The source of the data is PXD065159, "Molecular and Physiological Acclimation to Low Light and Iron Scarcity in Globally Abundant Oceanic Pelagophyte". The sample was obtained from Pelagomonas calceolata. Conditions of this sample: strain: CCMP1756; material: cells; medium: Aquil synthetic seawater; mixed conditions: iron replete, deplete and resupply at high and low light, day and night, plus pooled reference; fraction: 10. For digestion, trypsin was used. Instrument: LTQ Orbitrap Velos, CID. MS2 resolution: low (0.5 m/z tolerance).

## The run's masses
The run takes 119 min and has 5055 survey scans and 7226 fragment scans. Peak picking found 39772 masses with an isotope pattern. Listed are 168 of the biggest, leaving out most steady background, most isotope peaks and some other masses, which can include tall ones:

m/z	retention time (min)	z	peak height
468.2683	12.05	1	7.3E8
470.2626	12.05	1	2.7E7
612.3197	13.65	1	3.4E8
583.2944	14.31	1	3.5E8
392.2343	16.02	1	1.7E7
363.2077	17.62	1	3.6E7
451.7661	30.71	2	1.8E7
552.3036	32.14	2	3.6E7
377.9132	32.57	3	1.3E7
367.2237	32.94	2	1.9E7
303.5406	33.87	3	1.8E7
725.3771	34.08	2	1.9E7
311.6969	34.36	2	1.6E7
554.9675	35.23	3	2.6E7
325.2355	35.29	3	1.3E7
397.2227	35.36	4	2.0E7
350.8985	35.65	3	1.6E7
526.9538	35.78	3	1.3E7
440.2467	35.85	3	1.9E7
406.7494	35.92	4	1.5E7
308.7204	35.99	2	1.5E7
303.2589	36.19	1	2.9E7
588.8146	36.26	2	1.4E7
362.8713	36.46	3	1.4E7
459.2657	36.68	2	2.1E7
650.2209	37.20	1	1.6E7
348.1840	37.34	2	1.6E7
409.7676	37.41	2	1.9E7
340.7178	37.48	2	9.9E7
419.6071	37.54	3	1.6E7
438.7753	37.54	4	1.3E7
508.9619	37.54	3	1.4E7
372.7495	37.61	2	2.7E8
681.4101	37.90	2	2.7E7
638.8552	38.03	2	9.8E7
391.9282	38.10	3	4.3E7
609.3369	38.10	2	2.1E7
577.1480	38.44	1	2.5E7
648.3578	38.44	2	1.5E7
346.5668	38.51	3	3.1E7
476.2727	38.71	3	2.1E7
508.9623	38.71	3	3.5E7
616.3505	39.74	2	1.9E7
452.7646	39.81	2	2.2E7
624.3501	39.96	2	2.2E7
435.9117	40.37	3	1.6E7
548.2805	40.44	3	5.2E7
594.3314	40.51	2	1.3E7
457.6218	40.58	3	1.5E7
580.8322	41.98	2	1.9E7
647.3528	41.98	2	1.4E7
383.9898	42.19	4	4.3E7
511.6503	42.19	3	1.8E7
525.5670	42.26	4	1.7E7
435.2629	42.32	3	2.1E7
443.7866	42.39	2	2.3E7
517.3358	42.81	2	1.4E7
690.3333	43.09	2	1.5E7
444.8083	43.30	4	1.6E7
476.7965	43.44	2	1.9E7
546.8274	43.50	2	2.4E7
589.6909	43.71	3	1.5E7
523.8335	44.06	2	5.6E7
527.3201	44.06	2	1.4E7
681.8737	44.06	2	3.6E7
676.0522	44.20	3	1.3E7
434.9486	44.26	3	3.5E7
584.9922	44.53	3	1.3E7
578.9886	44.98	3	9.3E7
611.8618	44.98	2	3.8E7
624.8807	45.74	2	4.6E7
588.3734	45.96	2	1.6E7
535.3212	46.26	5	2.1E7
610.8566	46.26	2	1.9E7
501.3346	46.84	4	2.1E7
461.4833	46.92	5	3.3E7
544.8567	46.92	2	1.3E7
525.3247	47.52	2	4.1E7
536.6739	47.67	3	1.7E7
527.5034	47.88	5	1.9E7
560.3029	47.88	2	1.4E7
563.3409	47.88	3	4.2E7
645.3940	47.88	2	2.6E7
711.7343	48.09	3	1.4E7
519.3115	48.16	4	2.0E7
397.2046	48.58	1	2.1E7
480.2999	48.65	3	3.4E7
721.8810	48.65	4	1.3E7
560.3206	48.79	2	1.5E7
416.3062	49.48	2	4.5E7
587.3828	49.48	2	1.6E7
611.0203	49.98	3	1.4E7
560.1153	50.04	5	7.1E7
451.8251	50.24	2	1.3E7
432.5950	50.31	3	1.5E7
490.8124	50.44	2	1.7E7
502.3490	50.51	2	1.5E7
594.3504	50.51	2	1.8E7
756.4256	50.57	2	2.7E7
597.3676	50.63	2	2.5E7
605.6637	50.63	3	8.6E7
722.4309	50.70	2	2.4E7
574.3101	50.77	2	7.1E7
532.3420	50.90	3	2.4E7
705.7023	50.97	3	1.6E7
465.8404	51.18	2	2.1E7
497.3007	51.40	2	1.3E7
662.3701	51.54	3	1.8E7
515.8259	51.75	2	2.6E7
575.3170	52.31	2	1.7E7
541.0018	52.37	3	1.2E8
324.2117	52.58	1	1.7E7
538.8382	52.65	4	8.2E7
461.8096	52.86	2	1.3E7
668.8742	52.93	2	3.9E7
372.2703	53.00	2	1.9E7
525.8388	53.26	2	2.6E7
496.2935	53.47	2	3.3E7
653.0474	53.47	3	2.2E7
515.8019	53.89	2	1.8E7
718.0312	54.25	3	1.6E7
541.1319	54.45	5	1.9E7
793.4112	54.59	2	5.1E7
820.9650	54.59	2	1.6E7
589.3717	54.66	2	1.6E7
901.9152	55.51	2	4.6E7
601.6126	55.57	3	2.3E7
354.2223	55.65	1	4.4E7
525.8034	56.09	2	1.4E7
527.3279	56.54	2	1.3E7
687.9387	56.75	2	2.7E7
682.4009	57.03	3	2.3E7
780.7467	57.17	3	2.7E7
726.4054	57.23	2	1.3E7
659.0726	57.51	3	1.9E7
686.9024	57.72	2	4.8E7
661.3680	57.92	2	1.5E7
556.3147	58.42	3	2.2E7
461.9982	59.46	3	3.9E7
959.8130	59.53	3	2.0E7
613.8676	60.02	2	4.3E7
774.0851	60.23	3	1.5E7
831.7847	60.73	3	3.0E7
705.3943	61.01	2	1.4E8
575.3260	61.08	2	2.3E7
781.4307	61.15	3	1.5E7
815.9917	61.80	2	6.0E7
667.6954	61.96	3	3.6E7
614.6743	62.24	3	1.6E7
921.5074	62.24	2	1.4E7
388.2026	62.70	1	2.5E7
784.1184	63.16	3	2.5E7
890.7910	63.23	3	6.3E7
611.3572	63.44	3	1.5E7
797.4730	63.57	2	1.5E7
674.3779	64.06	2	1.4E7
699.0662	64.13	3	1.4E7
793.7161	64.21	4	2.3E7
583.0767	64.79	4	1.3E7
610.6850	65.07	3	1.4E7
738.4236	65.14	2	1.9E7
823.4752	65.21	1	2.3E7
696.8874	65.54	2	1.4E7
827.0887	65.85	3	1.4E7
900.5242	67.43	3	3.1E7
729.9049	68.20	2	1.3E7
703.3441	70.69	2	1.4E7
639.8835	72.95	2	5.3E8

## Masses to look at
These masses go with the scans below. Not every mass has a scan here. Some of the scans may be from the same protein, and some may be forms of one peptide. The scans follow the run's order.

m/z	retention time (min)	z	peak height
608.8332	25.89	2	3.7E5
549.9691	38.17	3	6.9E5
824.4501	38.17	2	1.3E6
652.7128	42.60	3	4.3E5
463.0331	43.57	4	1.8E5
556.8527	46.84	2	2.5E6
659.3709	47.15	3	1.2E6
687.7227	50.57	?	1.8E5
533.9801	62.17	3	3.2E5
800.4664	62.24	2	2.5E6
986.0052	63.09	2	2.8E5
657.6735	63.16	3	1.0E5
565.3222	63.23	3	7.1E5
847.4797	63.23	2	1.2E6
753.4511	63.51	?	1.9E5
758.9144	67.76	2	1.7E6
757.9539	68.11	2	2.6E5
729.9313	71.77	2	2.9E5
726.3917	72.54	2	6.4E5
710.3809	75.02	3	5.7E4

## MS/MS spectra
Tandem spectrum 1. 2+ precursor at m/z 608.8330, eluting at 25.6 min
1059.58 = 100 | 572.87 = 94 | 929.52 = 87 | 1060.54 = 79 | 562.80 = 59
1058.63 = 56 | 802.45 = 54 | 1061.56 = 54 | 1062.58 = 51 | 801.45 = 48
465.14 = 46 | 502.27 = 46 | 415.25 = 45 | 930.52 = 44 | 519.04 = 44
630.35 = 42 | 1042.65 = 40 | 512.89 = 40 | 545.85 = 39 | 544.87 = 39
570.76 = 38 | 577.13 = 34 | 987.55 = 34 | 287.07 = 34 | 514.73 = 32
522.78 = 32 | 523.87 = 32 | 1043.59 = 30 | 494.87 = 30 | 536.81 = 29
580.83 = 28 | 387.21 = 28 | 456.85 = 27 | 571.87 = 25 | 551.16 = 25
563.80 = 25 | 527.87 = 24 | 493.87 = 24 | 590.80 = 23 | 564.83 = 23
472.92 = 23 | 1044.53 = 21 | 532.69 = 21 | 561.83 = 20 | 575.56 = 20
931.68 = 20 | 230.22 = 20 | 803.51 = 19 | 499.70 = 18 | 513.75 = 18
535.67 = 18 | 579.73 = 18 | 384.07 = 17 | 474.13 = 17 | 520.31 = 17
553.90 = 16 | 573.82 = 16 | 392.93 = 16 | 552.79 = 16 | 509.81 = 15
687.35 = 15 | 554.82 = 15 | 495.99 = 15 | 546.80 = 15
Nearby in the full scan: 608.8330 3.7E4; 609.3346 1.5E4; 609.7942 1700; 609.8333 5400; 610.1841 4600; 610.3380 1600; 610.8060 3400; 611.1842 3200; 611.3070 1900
Likeliest peptide: (tmt)-GQSQGNQIR, probability 99%
From: DNA-directed RNA polymerase subunit beta (PECAL_6P09440, A0A8J2SZW4)
Labelled peaks:
b1+ 287.07
a2+ 387.21
b2+ 415.25
b3+ 502.27
b4+ 630.35
b5+ 687.35
b6+ 801.45
y7+ 802.45
y7+ iso1 803.51
b7+ 929.52
y8+ 930.52
y8+ iso1 931.68
b8+ 1042.65
b8+ iso1 1043.59

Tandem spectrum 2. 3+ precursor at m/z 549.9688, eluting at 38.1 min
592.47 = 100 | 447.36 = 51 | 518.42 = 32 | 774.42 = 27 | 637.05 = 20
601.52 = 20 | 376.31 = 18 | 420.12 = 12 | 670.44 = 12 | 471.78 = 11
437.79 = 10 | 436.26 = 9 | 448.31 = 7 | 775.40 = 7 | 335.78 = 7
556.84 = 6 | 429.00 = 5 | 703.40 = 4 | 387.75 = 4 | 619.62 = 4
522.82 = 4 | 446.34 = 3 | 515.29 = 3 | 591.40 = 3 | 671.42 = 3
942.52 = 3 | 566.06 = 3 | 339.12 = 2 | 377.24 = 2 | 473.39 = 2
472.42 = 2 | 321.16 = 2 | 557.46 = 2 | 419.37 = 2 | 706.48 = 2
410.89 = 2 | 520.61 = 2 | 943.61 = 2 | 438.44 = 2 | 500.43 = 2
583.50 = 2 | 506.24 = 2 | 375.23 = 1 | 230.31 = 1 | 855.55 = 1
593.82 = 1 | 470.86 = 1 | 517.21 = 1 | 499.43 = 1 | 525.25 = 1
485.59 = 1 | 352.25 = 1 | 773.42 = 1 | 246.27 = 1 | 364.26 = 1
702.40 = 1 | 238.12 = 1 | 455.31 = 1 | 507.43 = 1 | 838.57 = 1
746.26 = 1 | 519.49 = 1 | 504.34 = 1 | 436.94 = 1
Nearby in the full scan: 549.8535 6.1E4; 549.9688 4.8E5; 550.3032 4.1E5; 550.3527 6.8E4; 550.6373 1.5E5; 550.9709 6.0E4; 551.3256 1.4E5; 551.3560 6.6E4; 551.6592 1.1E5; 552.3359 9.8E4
Likeliest peptide: (tmt)-TDDAAAPASTAAK(tmt), probability 99%
From: RxLR effector protein (PECAL_5P18430, A0A8J2X271)
Labelled peaks:
y1+ 376.31
y1+ iso1 377.24
b6++ 387.75
y7-H2O++ 429.00
b7++ 436.26
y7++ 437.79
b2+ 446.34
y2+ 447.36
y2+ iso1 448.31
b8++ 471.78
y8++ 473.39
b9++ 515.29
y3+ 518.42
y3+ iso1 519.49
b10-H2O++ 556.84
b10++ 566.06
b11-H2O++ 592.47
b11++ or y4-H2O+ 601.52
b12++ 637.05
b5+ 703.40
b6+ 774.42
b6+ iso1 775.40
b8+ 942.52
b8+ iso1 943.61

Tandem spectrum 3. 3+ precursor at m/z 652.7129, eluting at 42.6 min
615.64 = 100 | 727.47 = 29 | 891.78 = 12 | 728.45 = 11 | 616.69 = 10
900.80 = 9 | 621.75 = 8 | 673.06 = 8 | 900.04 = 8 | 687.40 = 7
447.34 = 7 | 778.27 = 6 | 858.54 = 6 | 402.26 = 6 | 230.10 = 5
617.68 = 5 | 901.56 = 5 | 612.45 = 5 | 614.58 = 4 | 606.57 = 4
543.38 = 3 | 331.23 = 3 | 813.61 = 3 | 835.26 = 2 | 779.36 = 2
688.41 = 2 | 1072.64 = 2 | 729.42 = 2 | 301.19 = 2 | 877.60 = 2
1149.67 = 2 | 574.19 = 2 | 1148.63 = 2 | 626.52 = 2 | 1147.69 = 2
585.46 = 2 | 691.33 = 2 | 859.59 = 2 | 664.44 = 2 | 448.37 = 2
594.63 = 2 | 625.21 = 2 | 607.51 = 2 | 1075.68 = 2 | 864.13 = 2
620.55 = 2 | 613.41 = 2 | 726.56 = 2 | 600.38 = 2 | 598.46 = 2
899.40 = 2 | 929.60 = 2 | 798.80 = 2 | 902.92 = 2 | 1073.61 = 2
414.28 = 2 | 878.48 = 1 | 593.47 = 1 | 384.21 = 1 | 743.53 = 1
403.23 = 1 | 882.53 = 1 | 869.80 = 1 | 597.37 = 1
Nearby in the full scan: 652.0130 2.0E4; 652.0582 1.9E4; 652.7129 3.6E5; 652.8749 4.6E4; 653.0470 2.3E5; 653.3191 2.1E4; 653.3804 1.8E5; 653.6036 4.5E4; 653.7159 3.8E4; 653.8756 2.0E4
Likeliest peptide: (tmt)-TAPIDGQK(tmt)PGTSGLR, probability 95%
From: UTP--glucose-1-phosphate uridylyltransferase (PECAL_5P06530, A0A8J2STQ1)
Labelled peaks:
b1+ 331.23
b2+ 402.26
b2+ iso1 403.23
b4+ 612.45
b4+ iso1 613.41
y10++ 615.64
b8-H2O++ 626.52
y11++ 673.06
y7+ 687.40
y7+ iso1 688.41
b5+ 727.47
b5+ iso1 728.45
y14++ 813.61
b14++ 891.78

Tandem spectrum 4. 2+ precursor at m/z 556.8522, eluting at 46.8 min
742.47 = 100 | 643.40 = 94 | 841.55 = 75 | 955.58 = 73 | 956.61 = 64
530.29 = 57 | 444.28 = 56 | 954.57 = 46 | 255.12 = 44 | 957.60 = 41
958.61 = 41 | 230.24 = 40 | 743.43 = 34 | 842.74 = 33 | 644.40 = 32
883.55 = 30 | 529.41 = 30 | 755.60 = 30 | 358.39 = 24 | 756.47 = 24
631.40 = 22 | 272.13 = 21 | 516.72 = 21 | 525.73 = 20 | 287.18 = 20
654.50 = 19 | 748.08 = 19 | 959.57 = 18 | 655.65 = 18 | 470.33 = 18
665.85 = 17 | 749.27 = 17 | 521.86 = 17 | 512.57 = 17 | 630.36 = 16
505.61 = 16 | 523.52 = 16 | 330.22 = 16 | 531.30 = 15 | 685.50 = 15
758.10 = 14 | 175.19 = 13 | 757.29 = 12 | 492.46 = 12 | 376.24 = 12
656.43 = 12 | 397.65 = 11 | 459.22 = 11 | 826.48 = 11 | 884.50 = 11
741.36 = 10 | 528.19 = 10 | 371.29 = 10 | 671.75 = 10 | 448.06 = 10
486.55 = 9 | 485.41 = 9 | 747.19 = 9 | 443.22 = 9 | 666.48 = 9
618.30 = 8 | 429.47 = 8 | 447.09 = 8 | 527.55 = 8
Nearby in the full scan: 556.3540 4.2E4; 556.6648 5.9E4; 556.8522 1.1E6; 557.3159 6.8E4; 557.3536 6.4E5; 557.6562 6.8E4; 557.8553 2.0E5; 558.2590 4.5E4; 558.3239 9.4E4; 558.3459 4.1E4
Likeliest peptide: (tmt)-GATAIVVPR, probability 99%
From: UTP--glucose-1-phosphate uridylyltransferase (PECAL_5P06530, A0A8J2STQ1)
Labelled peaks:
y1+ 175.19
y2-NH3+ 255.12
y2+ 272.13
b1+ 287.18
a2+ 330.22
y3+ 371.29
b3+ 459.22
y4+ 470.33
b4+ 530.29
b4+ iso1 531.30
b5+ 643.40
b5+ iso1 644.40
y6+ 654.50
b6+ 742.47
b6+ iso1 743.43
y7+ 755.60
y8+ 826.48
b7+ 841.55
b7+ iso1 842.74

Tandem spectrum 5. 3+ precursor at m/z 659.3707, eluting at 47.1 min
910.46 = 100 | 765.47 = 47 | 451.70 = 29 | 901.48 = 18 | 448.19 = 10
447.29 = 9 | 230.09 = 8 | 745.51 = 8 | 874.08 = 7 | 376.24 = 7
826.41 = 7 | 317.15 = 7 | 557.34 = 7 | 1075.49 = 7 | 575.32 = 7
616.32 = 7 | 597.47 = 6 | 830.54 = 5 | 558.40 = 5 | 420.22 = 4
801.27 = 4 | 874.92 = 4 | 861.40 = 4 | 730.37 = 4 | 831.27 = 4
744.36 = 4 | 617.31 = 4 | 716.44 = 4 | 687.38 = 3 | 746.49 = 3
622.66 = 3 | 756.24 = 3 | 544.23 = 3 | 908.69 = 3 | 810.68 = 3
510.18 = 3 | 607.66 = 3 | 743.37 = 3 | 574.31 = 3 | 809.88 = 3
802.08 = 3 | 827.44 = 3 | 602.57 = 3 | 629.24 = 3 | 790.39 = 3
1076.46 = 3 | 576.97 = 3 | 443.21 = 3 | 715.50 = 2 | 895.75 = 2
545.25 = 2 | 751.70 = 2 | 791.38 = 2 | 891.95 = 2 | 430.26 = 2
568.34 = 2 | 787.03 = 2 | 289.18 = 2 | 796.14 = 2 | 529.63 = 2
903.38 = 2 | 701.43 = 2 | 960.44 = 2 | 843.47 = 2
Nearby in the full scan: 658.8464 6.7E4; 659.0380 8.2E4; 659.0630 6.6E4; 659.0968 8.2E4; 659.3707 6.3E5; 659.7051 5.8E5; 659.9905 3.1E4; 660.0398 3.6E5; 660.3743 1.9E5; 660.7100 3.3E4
Likeliest peptide: (tmt)-SMPTSGAVDRVAQAK(tmt), probability 99%
From: UTP--glucose-1-phosphate uridylyltransferase (PECAL_5P06530, A0A8J2STQ1)
Labelled peaks:
a1+ 289.18
b1+ 317.15
y1+ 376.24
a2+ 420.22
y2+ 447.29
b2+ 448.19
y6++ 451.70
y3-H2O+ 557.34
y3+ 575.32
b10++ 616.32
y5+ 745.51
y5+ iso1 746.49
b6+ 790.39
y14++ 830.54
b7+ 861.40
y6+ 901.48
b8+ 960.44
b9+ 1075.49
b9+ iso1 1076.46

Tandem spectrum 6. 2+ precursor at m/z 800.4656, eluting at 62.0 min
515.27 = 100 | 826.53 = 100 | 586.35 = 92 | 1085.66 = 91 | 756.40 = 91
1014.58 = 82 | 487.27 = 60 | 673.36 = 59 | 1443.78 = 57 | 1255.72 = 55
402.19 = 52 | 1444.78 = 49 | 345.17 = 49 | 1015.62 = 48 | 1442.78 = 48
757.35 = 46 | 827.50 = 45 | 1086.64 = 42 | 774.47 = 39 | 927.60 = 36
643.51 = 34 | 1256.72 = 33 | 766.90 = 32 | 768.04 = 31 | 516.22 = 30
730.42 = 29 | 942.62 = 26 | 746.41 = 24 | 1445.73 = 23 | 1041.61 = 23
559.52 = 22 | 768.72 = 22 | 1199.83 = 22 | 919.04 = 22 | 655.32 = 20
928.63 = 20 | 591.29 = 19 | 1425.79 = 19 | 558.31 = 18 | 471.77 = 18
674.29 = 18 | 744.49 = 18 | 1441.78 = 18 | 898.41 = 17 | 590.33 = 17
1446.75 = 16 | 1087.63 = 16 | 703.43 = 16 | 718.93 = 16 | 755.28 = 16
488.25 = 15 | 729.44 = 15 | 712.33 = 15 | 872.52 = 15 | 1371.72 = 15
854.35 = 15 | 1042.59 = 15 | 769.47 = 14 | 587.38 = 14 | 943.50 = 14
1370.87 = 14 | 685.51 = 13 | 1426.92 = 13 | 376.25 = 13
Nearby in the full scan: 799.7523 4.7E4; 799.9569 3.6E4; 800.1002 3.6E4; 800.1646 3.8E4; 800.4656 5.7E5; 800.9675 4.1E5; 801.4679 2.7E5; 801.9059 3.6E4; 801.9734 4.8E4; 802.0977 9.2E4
Likeliest peptide: (tmt)-DGLASTPAVSALIR, probability 99%
From: UTP--glucose-1-phosphate uridylyltransferase (PECAL_5P06530, A0A8J2STQ1)
Labelled peaks:
b1+ 345.17
b2+ 402.19
a3+ 487.27
b3+ 515.27
b3+ iso1 516.22
a4+ 558.31
b4+ 586.35
b4+ iso1 587.38
b5-H2O+ 655.32
b5+ 673.36
b5+ iso1 674.29
y7+ 729.44
a6+ 746.41
b6-H2O+ 756.40
b6-H2O+ iso1 757.35
b6+ 774.47
y8+ 826.53
y8+ iso1 827.50
y9+ 927.60
y9+ iso1 928.63
b8+ 942.62
b8+ iso1 943.50
y10+ 1014.58
y10+ iso1 1015.62
b9+ 1041.61
b9+ iso1 1042.59
y11+ 1085.66
y11+ iso1 1086.64
y13+ 1255.72
y13+ iso1 1256.72
b13+ 1425.79
b13+ iso1 1426.92

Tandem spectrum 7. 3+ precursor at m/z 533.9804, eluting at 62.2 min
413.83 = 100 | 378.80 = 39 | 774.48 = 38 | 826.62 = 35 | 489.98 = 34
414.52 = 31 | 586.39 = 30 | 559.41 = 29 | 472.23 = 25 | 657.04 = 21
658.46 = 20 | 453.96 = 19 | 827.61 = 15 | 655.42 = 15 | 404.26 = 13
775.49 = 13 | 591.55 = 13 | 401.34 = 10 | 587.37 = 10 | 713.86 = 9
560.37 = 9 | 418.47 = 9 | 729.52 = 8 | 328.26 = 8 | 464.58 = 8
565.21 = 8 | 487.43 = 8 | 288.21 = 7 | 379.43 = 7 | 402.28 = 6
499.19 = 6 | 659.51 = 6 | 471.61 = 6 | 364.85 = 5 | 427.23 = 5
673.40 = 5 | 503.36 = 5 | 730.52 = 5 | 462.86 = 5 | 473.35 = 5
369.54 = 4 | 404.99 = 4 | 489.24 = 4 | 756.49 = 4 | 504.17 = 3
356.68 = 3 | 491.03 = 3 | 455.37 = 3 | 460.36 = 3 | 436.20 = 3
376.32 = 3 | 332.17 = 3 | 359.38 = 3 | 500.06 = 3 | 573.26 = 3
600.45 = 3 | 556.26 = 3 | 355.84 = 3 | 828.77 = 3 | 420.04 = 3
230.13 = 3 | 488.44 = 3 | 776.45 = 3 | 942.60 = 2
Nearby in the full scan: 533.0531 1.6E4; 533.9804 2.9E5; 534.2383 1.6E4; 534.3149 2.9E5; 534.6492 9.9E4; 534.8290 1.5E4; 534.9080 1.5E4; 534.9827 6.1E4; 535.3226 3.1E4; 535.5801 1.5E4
The same neutral mass as scan 6, in a different charge state and at about the same time. The peaks in common include scan 6's b4+, b5+, b6+, b8+, y7+ and y8+.
Likeliest peptide: (tmt)-DGLASTPAVSALIR, probability 99%
From: UTP--glucose-1-phosphate uridylyltransferase (PECAL_5P06530, A0A8J2STQ1)
Labelled peaks:
y2+ 288.21
y3+ 401.34
y8++ 413.83
y4+ or b8++ 472.23
a3+ 487.43
y5+ 559.41
y5+ iso1 560.37
b4+ 586.39
b4+ iso1 587.37
b11-H2O++ or y12-NH3++ 591.55
b5-H2O+ 655.42
b12++ 657.04
y6+ 658.46
y6+ iso1 659.51
b5+ 673.40
b13++ 713.86
y7+ 729.52
y7+ iso1 730.52
b6-H2O+ 756.49
b6+ 774.48
b6+ iso1 775.49
y8+ 826.62
y8+ iso1 827.61
b8+ 942.60

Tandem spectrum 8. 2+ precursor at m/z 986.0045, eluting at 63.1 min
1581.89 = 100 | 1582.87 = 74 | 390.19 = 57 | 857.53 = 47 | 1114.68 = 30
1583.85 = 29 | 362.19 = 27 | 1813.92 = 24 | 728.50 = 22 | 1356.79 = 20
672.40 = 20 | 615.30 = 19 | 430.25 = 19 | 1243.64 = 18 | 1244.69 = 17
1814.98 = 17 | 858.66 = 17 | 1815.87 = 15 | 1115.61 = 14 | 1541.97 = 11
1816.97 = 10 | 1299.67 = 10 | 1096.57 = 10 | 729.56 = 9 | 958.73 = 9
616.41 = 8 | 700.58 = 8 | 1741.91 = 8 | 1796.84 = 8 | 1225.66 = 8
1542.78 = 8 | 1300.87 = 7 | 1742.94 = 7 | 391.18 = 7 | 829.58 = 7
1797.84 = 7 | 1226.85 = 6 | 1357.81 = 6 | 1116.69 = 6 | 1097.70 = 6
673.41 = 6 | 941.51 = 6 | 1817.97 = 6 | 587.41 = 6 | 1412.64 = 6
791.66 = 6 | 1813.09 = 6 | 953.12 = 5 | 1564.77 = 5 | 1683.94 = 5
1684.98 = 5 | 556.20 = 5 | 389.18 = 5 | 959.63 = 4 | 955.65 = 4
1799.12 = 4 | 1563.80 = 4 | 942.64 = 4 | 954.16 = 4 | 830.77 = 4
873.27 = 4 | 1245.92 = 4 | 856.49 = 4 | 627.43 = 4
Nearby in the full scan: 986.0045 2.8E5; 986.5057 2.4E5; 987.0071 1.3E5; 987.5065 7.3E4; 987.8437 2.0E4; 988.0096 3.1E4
Likeliest peptide: (tmt)-C(cam)PQLEEPSEIEAALR, probability 98%
From: Vesicle-fusing ATPase (PECAL_1P20210, A0A8J2WU44)
Labelled peaks:
a1+ 362.19
b1+ 390.19
b1+ iso1 391.18
y4+ 430.25
a3+ 587.41
b3+ 615.30
b3+ iso1 616.41
y6+ 672.40
y6+ iso1 673.41
a4+ 700.58
b4+ 728.50
b4+ iso1 729.56
y14++ 791.66
a5+ 829.58
b5+ 857.53
b5+ iso1 858.66
y10-H2O+ 1096.57
y10+ 1114.68
y10+ iso1 1115.61
y11-H2O+ 1225.66
y11-H2O+ iso1 1226.85
y11+ 1243.64
y11+ iso1 1244.69
b9+ 1299.67
y12+ 1356.79
y12+ iso1 1357.81
b10+ 1412.64
b11+ 1541.97
b11+ iso1 1542.78
y14-H2O+ 1563.80
y14-NH3+ 1564.77
y14+ 1581.89
y14+ iso1 1582.87
b13+ 1683.94
b13+ iso1 1684.98
b14+ 1796.84
b14+ iso1 1797.84

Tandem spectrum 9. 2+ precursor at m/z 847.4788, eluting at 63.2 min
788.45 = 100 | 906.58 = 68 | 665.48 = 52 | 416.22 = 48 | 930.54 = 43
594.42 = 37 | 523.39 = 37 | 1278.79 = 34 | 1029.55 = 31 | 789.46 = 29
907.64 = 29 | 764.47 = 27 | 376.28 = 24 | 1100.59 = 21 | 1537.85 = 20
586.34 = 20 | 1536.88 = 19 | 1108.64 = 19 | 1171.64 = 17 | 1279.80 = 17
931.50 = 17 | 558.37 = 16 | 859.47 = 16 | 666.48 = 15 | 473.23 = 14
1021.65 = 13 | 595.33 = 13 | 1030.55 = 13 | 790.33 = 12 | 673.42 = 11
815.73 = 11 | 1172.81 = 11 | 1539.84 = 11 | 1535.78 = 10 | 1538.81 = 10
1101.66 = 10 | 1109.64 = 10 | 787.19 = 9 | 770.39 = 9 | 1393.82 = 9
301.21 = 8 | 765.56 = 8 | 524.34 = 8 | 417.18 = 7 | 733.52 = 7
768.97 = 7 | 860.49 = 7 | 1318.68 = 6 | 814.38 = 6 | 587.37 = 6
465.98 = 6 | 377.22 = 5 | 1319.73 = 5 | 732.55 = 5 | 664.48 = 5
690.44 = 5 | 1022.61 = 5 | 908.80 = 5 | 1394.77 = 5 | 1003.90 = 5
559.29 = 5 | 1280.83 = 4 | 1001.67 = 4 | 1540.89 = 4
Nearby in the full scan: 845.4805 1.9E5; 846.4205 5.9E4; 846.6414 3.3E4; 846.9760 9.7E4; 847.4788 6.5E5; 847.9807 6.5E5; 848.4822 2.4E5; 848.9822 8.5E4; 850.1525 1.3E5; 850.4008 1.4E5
Likeliest peptide: (tmt)-ADGLSDAAVAAFK(tmt), probability 99%
From: UTP--glucose-1-phosphate uridylyltransferase (PECAL_5P06530, A0A8J2STQ1)
Labelled peaks:
b1+ 301.21
y1+ 376.28
y1+ iso1 377.22
b2+ 416.22
b2+ iso1 417.18
b3+ 473.23
y2+ 523.39
y2+ iso1 524.34
a4+ 558.37
b4+ 586.34
b4+ iso1 587.37
y3+ 594.42
y3+ iso1 595.33
y4+ 665.48
y4+ iso1 666.48
b5+ 673.42
y5+ 764.47
y5+ iso1 765.56
b6-H2O+ 770.39
b6+ 788.45
b6+ iso1 789.46
b7+ 859.47
b7+ iso1 860.49
y7+ 906.58
y7+ iso1 907.64
b8+ 930.54
b8+ iso1 931.50
y8+ 1021.65
y8+ iso1 1022.61
b9+ 1029.55
b9+ iso1 1030.55
b10+ 1100.59
b10+ iso1 1101.66
y9+ 1108.64
y9+ iso1 1109.64
b11+ 1171.64
b11+ iso1 1172.81
y11+ 1278.79
y11+ iso1 1279.80
b12+ 1318.68
b12+ iso1 1319.73
y12+ 1393.82
y12+ iso1 1394.77

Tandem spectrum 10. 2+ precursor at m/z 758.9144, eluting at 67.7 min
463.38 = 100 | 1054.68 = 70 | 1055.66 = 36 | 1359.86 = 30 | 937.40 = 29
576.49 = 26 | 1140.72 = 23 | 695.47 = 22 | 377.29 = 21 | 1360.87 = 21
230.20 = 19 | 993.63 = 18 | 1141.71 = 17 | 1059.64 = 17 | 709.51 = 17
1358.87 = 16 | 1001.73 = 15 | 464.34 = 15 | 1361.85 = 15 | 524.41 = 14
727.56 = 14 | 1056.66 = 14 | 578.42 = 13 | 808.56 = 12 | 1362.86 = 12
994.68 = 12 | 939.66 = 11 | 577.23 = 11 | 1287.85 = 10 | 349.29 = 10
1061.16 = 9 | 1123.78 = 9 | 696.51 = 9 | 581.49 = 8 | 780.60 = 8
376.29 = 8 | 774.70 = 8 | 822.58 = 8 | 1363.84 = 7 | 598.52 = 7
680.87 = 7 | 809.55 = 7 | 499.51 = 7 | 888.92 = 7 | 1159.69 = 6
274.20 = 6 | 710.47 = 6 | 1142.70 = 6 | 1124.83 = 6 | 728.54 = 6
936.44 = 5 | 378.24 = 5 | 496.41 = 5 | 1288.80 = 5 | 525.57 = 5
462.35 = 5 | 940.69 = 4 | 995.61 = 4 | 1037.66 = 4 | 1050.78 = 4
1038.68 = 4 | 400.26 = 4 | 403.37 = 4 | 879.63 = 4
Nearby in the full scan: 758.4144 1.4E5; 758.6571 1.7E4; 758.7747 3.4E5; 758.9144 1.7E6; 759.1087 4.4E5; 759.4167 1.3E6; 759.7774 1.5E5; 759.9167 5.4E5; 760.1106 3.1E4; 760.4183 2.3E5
Likeliest peptide: (tmt)-FFGNLMDSK(tmt), probability 99%
From: UTP--glucose-1-phosphate uridylyltransferase (PECAL_5P06530, A0A8J2STQ1)
Labelled peaks:
a1+ 349.29
y1+ 376.29
b1+ 377.29
b1+ iso1 378.24
y2+ 463.38
y2+ iso1 464.34
a2+ 496.41
b2+ 524.41
b2+ iso1 525.57
y3+ 578.42
b3+ 581.49
b4+ 695.47
b4+ iso1 696.51
y4+ 709.51
y4+ iso1 710.47
a5+ 780.60
b5+ 808.56
b5+ iso1 809.55
y5+ 822.58
b6+ 939.66
b6+ iso1 940.69
y7+ 993.63
y7+ iso1 994.68
b7-NH3+ 1037.66
b7+ 1054.68
b7+ iso1 1055.66
y8+ 1140.72

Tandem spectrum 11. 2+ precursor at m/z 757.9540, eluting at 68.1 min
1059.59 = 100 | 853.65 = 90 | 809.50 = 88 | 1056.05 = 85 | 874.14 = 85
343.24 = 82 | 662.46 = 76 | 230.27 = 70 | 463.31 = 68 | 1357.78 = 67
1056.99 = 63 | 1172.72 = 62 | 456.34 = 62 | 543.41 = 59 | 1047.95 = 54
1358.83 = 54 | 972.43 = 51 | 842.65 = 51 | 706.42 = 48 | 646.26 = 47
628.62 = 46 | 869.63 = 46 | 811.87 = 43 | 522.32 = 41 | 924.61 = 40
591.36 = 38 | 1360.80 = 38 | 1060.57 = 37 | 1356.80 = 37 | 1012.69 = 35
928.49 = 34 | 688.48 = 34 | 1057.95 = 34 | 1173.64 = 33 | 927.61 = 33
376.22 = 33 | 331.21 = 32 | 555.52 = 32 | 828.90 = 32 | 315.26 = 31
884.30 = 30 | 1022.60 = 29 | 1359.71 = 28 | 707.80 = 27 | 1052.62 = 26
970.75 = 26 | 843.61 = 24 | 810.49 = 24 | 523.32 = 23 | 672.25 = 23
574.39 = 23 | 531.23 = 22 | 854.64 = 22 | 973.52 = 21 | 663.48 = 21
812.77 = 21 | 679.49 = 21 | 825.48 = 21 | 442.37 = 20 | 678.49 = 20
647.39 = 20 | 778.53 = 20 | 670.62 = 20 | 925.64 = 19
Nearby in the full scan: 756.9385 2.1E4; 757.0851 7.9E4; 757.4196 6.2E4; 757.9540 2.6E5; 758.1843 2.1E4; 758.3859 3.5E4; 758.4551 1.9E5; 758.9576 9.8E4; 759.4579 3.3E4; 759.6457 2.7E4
Likeliest peptide: (tmt)-LLSYFAQSK(tmt), probability 99%
From: UTP--glucose-1-phosphate uridylyltransferase (PECAL_5P06530, A0A8J2STQ1)
Labelled peaks:
a1+ 315.26
b1+ 343.24
y1+ 376.22
b2+ 456.34
y2+ 463.31
b3+ 543.41
y3-NH3+ 574.39
y3+ 591.36
y4+ 662.46
y4+ iso1 663.48
a4+ 678.49
b4-H2O+ 688.48
b4+ 706.42
y5+ 809.50
y5+ iso1 810.49
b5+ 853.65
b5+ iso1 854.64
b6+ 924.61
b6+ iso1 925.64
y6+ 972.43
y6+ iso1 973.52
b7+ 1052.62
y7+ 1059.59
y7+ iso1 1060.57
y8+ 1172.72
y8+ iso1 1173.64

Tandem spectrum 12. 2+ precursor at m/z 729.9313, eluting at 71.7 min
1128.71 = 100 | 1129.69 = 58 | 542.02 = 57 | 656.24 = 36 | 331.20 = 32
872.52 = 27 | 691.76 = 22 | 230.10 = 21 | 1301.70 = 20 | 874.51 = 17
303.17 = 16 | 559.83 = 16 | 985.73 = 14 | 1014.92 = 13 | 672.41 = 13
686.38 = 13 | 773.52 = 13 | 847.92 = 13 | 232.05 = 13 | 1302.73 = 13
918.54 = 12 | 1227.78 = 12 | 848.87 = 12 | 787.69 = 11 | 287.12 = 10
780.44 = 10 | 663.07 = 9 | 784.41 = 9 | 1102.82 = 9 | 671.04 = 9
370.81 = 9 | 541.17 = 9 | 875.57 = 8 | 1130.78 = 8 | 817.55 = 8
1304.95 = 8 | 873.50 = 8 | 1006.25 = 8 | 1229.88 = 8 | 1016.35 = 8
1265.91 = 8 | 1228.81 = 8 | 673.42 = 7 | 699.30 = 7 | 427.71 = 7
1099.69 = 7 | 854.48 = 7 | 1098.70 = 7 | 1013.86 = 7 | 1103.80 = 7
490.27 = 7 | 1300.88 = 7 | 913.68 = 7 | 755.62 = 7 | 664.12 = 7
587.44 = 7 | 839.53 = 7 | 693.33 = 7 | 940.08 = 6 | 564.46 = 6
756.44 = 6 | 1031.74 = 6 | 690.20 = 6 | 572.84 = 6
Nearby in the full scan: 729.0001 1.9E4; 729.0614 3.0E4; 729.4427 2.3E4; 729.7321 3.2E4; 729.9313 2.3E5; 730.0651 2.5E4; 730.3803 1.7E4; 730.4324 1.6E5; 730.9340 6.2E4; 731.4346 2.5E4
Likeliest peptide: (tmt)-TPLMTVLLEGR, probability 99%
From: Vesicle-fusing ATPase (PECAL_1P20210, A0A8J2WU44)
Labelled peaks:
y2+ 232.05
a1+ 303.17
b1+ 331.20
y5+ 587.44
b4+ 672.41
b4+ iso1 673.42
y6+ 686.38
b5+ 773.52
b6-H2O+ 854.48
b6+ 872.52
b6+ iso1 873.50
y8+ 918.54
b7+ 985.73
y9+ 1031.74
b8+ 1098.70
y10+ 1128.71
y10+ iso1 1129.69
b9+ 1227.78
b9+ iso1 1228.81

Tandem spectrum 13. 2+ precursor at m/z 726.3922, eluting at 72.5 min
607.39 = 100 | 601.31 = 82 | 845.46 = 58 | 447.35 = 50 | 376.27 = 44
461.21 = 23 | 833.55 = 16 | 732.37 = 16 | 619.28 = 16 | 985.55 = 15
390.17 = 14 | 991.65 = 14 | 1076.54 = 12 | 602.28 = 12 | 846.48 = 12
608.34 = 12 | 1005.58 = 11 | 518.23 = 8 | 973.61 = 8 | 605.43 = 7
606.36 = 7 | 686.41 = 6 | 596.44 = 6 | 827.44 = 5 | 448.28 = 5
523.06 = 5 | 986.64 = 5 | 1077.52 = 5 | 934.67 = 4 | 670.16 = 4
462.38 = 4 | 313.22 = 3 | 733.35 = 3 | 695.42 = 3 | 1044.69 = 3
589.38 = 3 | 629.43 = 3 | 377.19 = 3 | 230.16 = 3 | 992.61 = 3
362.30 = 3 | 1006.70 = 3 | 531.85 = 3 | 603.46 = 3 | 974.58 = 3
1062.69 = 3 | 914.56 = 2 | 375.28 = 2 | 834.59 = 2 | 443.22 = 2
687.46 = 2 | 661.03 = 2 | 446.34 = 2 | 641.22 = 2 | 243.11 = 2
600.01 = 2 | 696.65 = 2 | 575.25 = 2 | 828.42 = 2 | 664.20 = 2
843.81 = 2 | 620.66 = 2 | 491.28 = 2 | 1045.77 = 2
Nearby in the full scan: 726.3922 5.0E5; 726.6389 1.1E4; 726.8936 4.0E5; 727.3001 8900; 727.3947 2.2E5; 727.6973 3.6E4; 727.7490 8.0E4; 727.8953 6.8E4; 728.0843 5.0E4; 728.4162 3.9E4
Likeliest peptide: (ac)-AEFAGTLLC(cam)AK(tmt), probability 99%
From: Vesicle-fusing ATPase (PECAL_1P20210, A0A8J2WU44)
Labelled peaks:
b2+ 243.11
a3+ 362.30
y1+ 376.27
y1+ iso1 377.19
b3+ 390.17
b4-H2O+ 443.22
y2+ 447.35
y2+ iso1 448.28
b4+ 461.21
b4+ iso1 462.38
b5+ 518.23
y8++ 531.85
y3-H2O+ 589.38
b6-H2O+ 601.31
b6-H2O+ iso1 602.28
y9++ 605.43
y3+ 607.39
y3+ iso1 608.34
b6+ 619.28
b7+ 732.37
b7+ iso1 733.35
b8-H2O+ 827.44
y5+ 833.55
y5+ iso1 834.59
b8+ 845.46
b8+ iso1 846.48
y6+ 934.67
y7-H2O+ 973.61
y7+ 991.65
y7+ iso1 992.61
b9+ 1005.58
b9+ iso1 1006.70
y8-H2O+ 1044.69
y8-H2O+ iso1 1045.77
y8+ 1062.69
b10+ 1076.54
b10+ iso1 1077.52

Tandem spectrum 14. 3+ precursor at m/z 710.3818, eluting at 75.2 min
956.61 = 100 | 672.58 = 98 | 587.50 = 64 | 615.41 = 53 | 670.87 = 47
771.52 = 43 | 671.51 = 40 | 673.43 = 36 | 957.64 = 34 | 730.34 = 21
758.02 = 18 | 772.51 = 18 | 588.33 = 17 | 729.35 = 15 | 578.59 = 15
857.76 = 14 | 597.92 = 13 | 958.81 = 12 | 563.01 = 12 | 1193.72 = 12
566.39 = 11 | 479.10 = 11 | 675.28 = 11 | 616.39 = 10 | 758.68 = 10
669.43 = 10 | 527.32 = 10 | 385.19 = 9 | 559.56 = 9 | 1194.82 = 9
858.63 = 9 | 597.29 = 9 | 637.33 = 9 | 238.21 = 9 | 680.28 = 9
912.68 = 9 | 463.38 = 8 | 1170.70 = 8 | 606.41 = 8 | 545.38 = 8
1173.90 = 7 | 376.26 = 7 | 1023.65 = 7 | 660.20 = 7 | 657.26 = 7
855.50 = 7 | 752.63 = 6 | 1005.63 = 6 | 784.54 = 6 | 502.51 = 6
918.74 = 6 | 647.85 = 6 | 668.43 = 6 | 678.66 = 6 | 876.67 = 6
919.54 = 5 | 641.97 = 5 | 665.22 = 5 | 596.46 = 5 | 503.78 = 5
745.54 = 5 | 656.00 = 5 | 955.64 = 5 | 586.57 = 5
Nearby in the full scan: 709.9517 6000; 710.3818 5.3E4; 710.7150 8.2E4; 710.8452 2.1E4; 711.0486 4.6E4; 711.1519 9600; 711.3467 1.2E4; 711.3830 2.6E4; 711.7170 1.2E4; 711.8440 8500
Likeliest peptide: (tmt)-FAFFDVPASFVGPTELR, probability 99%
From: IPT/TIG domain-containing protein (PCAL00307_LOCUS14667, A0A7S4E9T8)
Labelled peaks:
b7++ 527.32
b8++ 563.01
y11-H2O++ 578.59
y11++ 587.50
b9++ 606.41
y5+ 615.41
y5+ iso1 616.39
y12++ 637.33
b10-H2O++ 670.87
y6+ 672.58
y6+ iso1 673.43
b10++ 680.28
b11++ 729.35
b12++ 758.02
y7+ 771.52
y7+ iso1 772.51
b15-H2O++ 912.68
y8+ 918.74
b6+ 956.61
b6+ iso1 957.64
y9+ 1005.63
b9-H2O+ 1193.72
b9-H2O+ iso1 1194.82

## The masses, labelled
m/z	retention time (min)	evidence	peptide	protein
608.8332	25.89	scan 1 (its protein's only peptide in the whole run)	(tmt)-GQSQGNQIR	DNA-directed RNA polymerase subunit beta (A0A8J2SZW4) (rests on one peptide)
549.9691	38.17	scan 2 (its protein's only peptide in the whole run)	(tmt)-TDDAAAPASTAAK(tmt)	RxLR effector protein (A0A8J2X271) (rests on one peptide)
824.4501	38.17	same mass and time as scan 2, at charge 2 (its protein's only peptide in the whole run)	(tmt)-TDDAAAPASTAAK(tmt)	RxLR effector protein (A0A8J2X271) (rests on one peptide)
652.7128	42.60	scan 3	(tmt)-TAPIDGQK(tmt)PGTSGLR	UTP--glucose-1-phosphate uridylyltransferase (A0A8J2STQ1)
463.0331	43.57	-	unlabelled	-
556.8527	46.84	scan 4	(tmt)-GATAIVVPR	UTP--glucose-1-phosphate uridylyltransferase (A0A8J2STQ1)
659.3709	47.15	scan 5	(tmt)-SMPTSGAVDRVAQAK(tmt)	UTP--glucose-1-phosphate uridylyltransferase (A0A8J2STQ1)
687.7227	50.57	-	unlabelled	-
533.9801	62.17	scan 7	(tmt)-DGLASTPAVSALIR	UTP--glucose-1-phosphate uridylyltransferase (A0A8J2STQ1)
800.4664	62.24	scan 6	(tmt)-DGLASTPAVSALIR	UTP--glucose-1-phosphate uridylyltransferase (A0A8J2STQ1)
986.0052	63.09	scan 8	(tmt)-C(cam)PQLEEPSEIEAALR	Vesicle-fusing ATPase (A0A8J2WU44)
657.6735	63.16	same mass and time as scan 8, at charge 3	(tmt)-C(cam)PQLEEPSEIEAALR	Vesicle-fusing ATPase (A0A8J2WU44)
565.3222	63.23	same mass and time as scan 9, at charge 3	(tmt)-ADGLSDAAVAAFK(tmt)	UTP--glucose-1-phosphate uridylyltransferase (A0A8J2STQ1)
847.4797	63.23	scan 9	(tmt)-ADGLSDAAVAAFK(tmt)	UTP--glucose-1-phosphate uridylyltransferase (A0A8J2STQ1)
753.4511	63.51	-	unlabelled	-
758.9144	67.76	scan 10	(tmt)-FFGNLMDSK(tmt)	UTP--glucose-1-phosphate uridylyltransferase (A0A8J2STQ1)
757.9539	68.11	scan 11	(tmt)-LLSYFAQSK(tmt)	UTP--glucose-1-phosphate uridylyltransferase (A0A8J2STQ1)
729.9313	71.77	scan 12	(tmt)-TPLMTVLLEGR	Vesicle-fusing ATPase (A0A8J2WU44)
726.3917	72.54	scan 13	(ac)-AEFAGTLLC(cam)AK(tmt)	Vesicle-fusing ATPase (A0A8J2WU44)
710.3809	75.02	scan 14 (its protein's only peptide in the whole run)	(tmt)-FAFFDVPASFVGPTELR	IPT/TIG domain-containing protein (A0A7S4E9T8) (rests on one peptide)

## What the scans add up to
- Scans 3, 4, 5, 6, 7, 9, 10 and 11: 7 peptides of UTP--glucose-1-phosphate uridylyltransferase (PECAL_5P06530, A0A8J2STQ1). These scans cover residues 14-26, 223-231, 343-351, 479-493, 562-575, 821-835 and 848-856 of its 1057 residues.
- Scans 8, 12 and 13: 3 peptides of Vesicle-fusing ATPase (PECAL_1P20210, A0A8J2WU44). These scans cover residues 2-12, 543-553 and 677-691 of its 744 residues.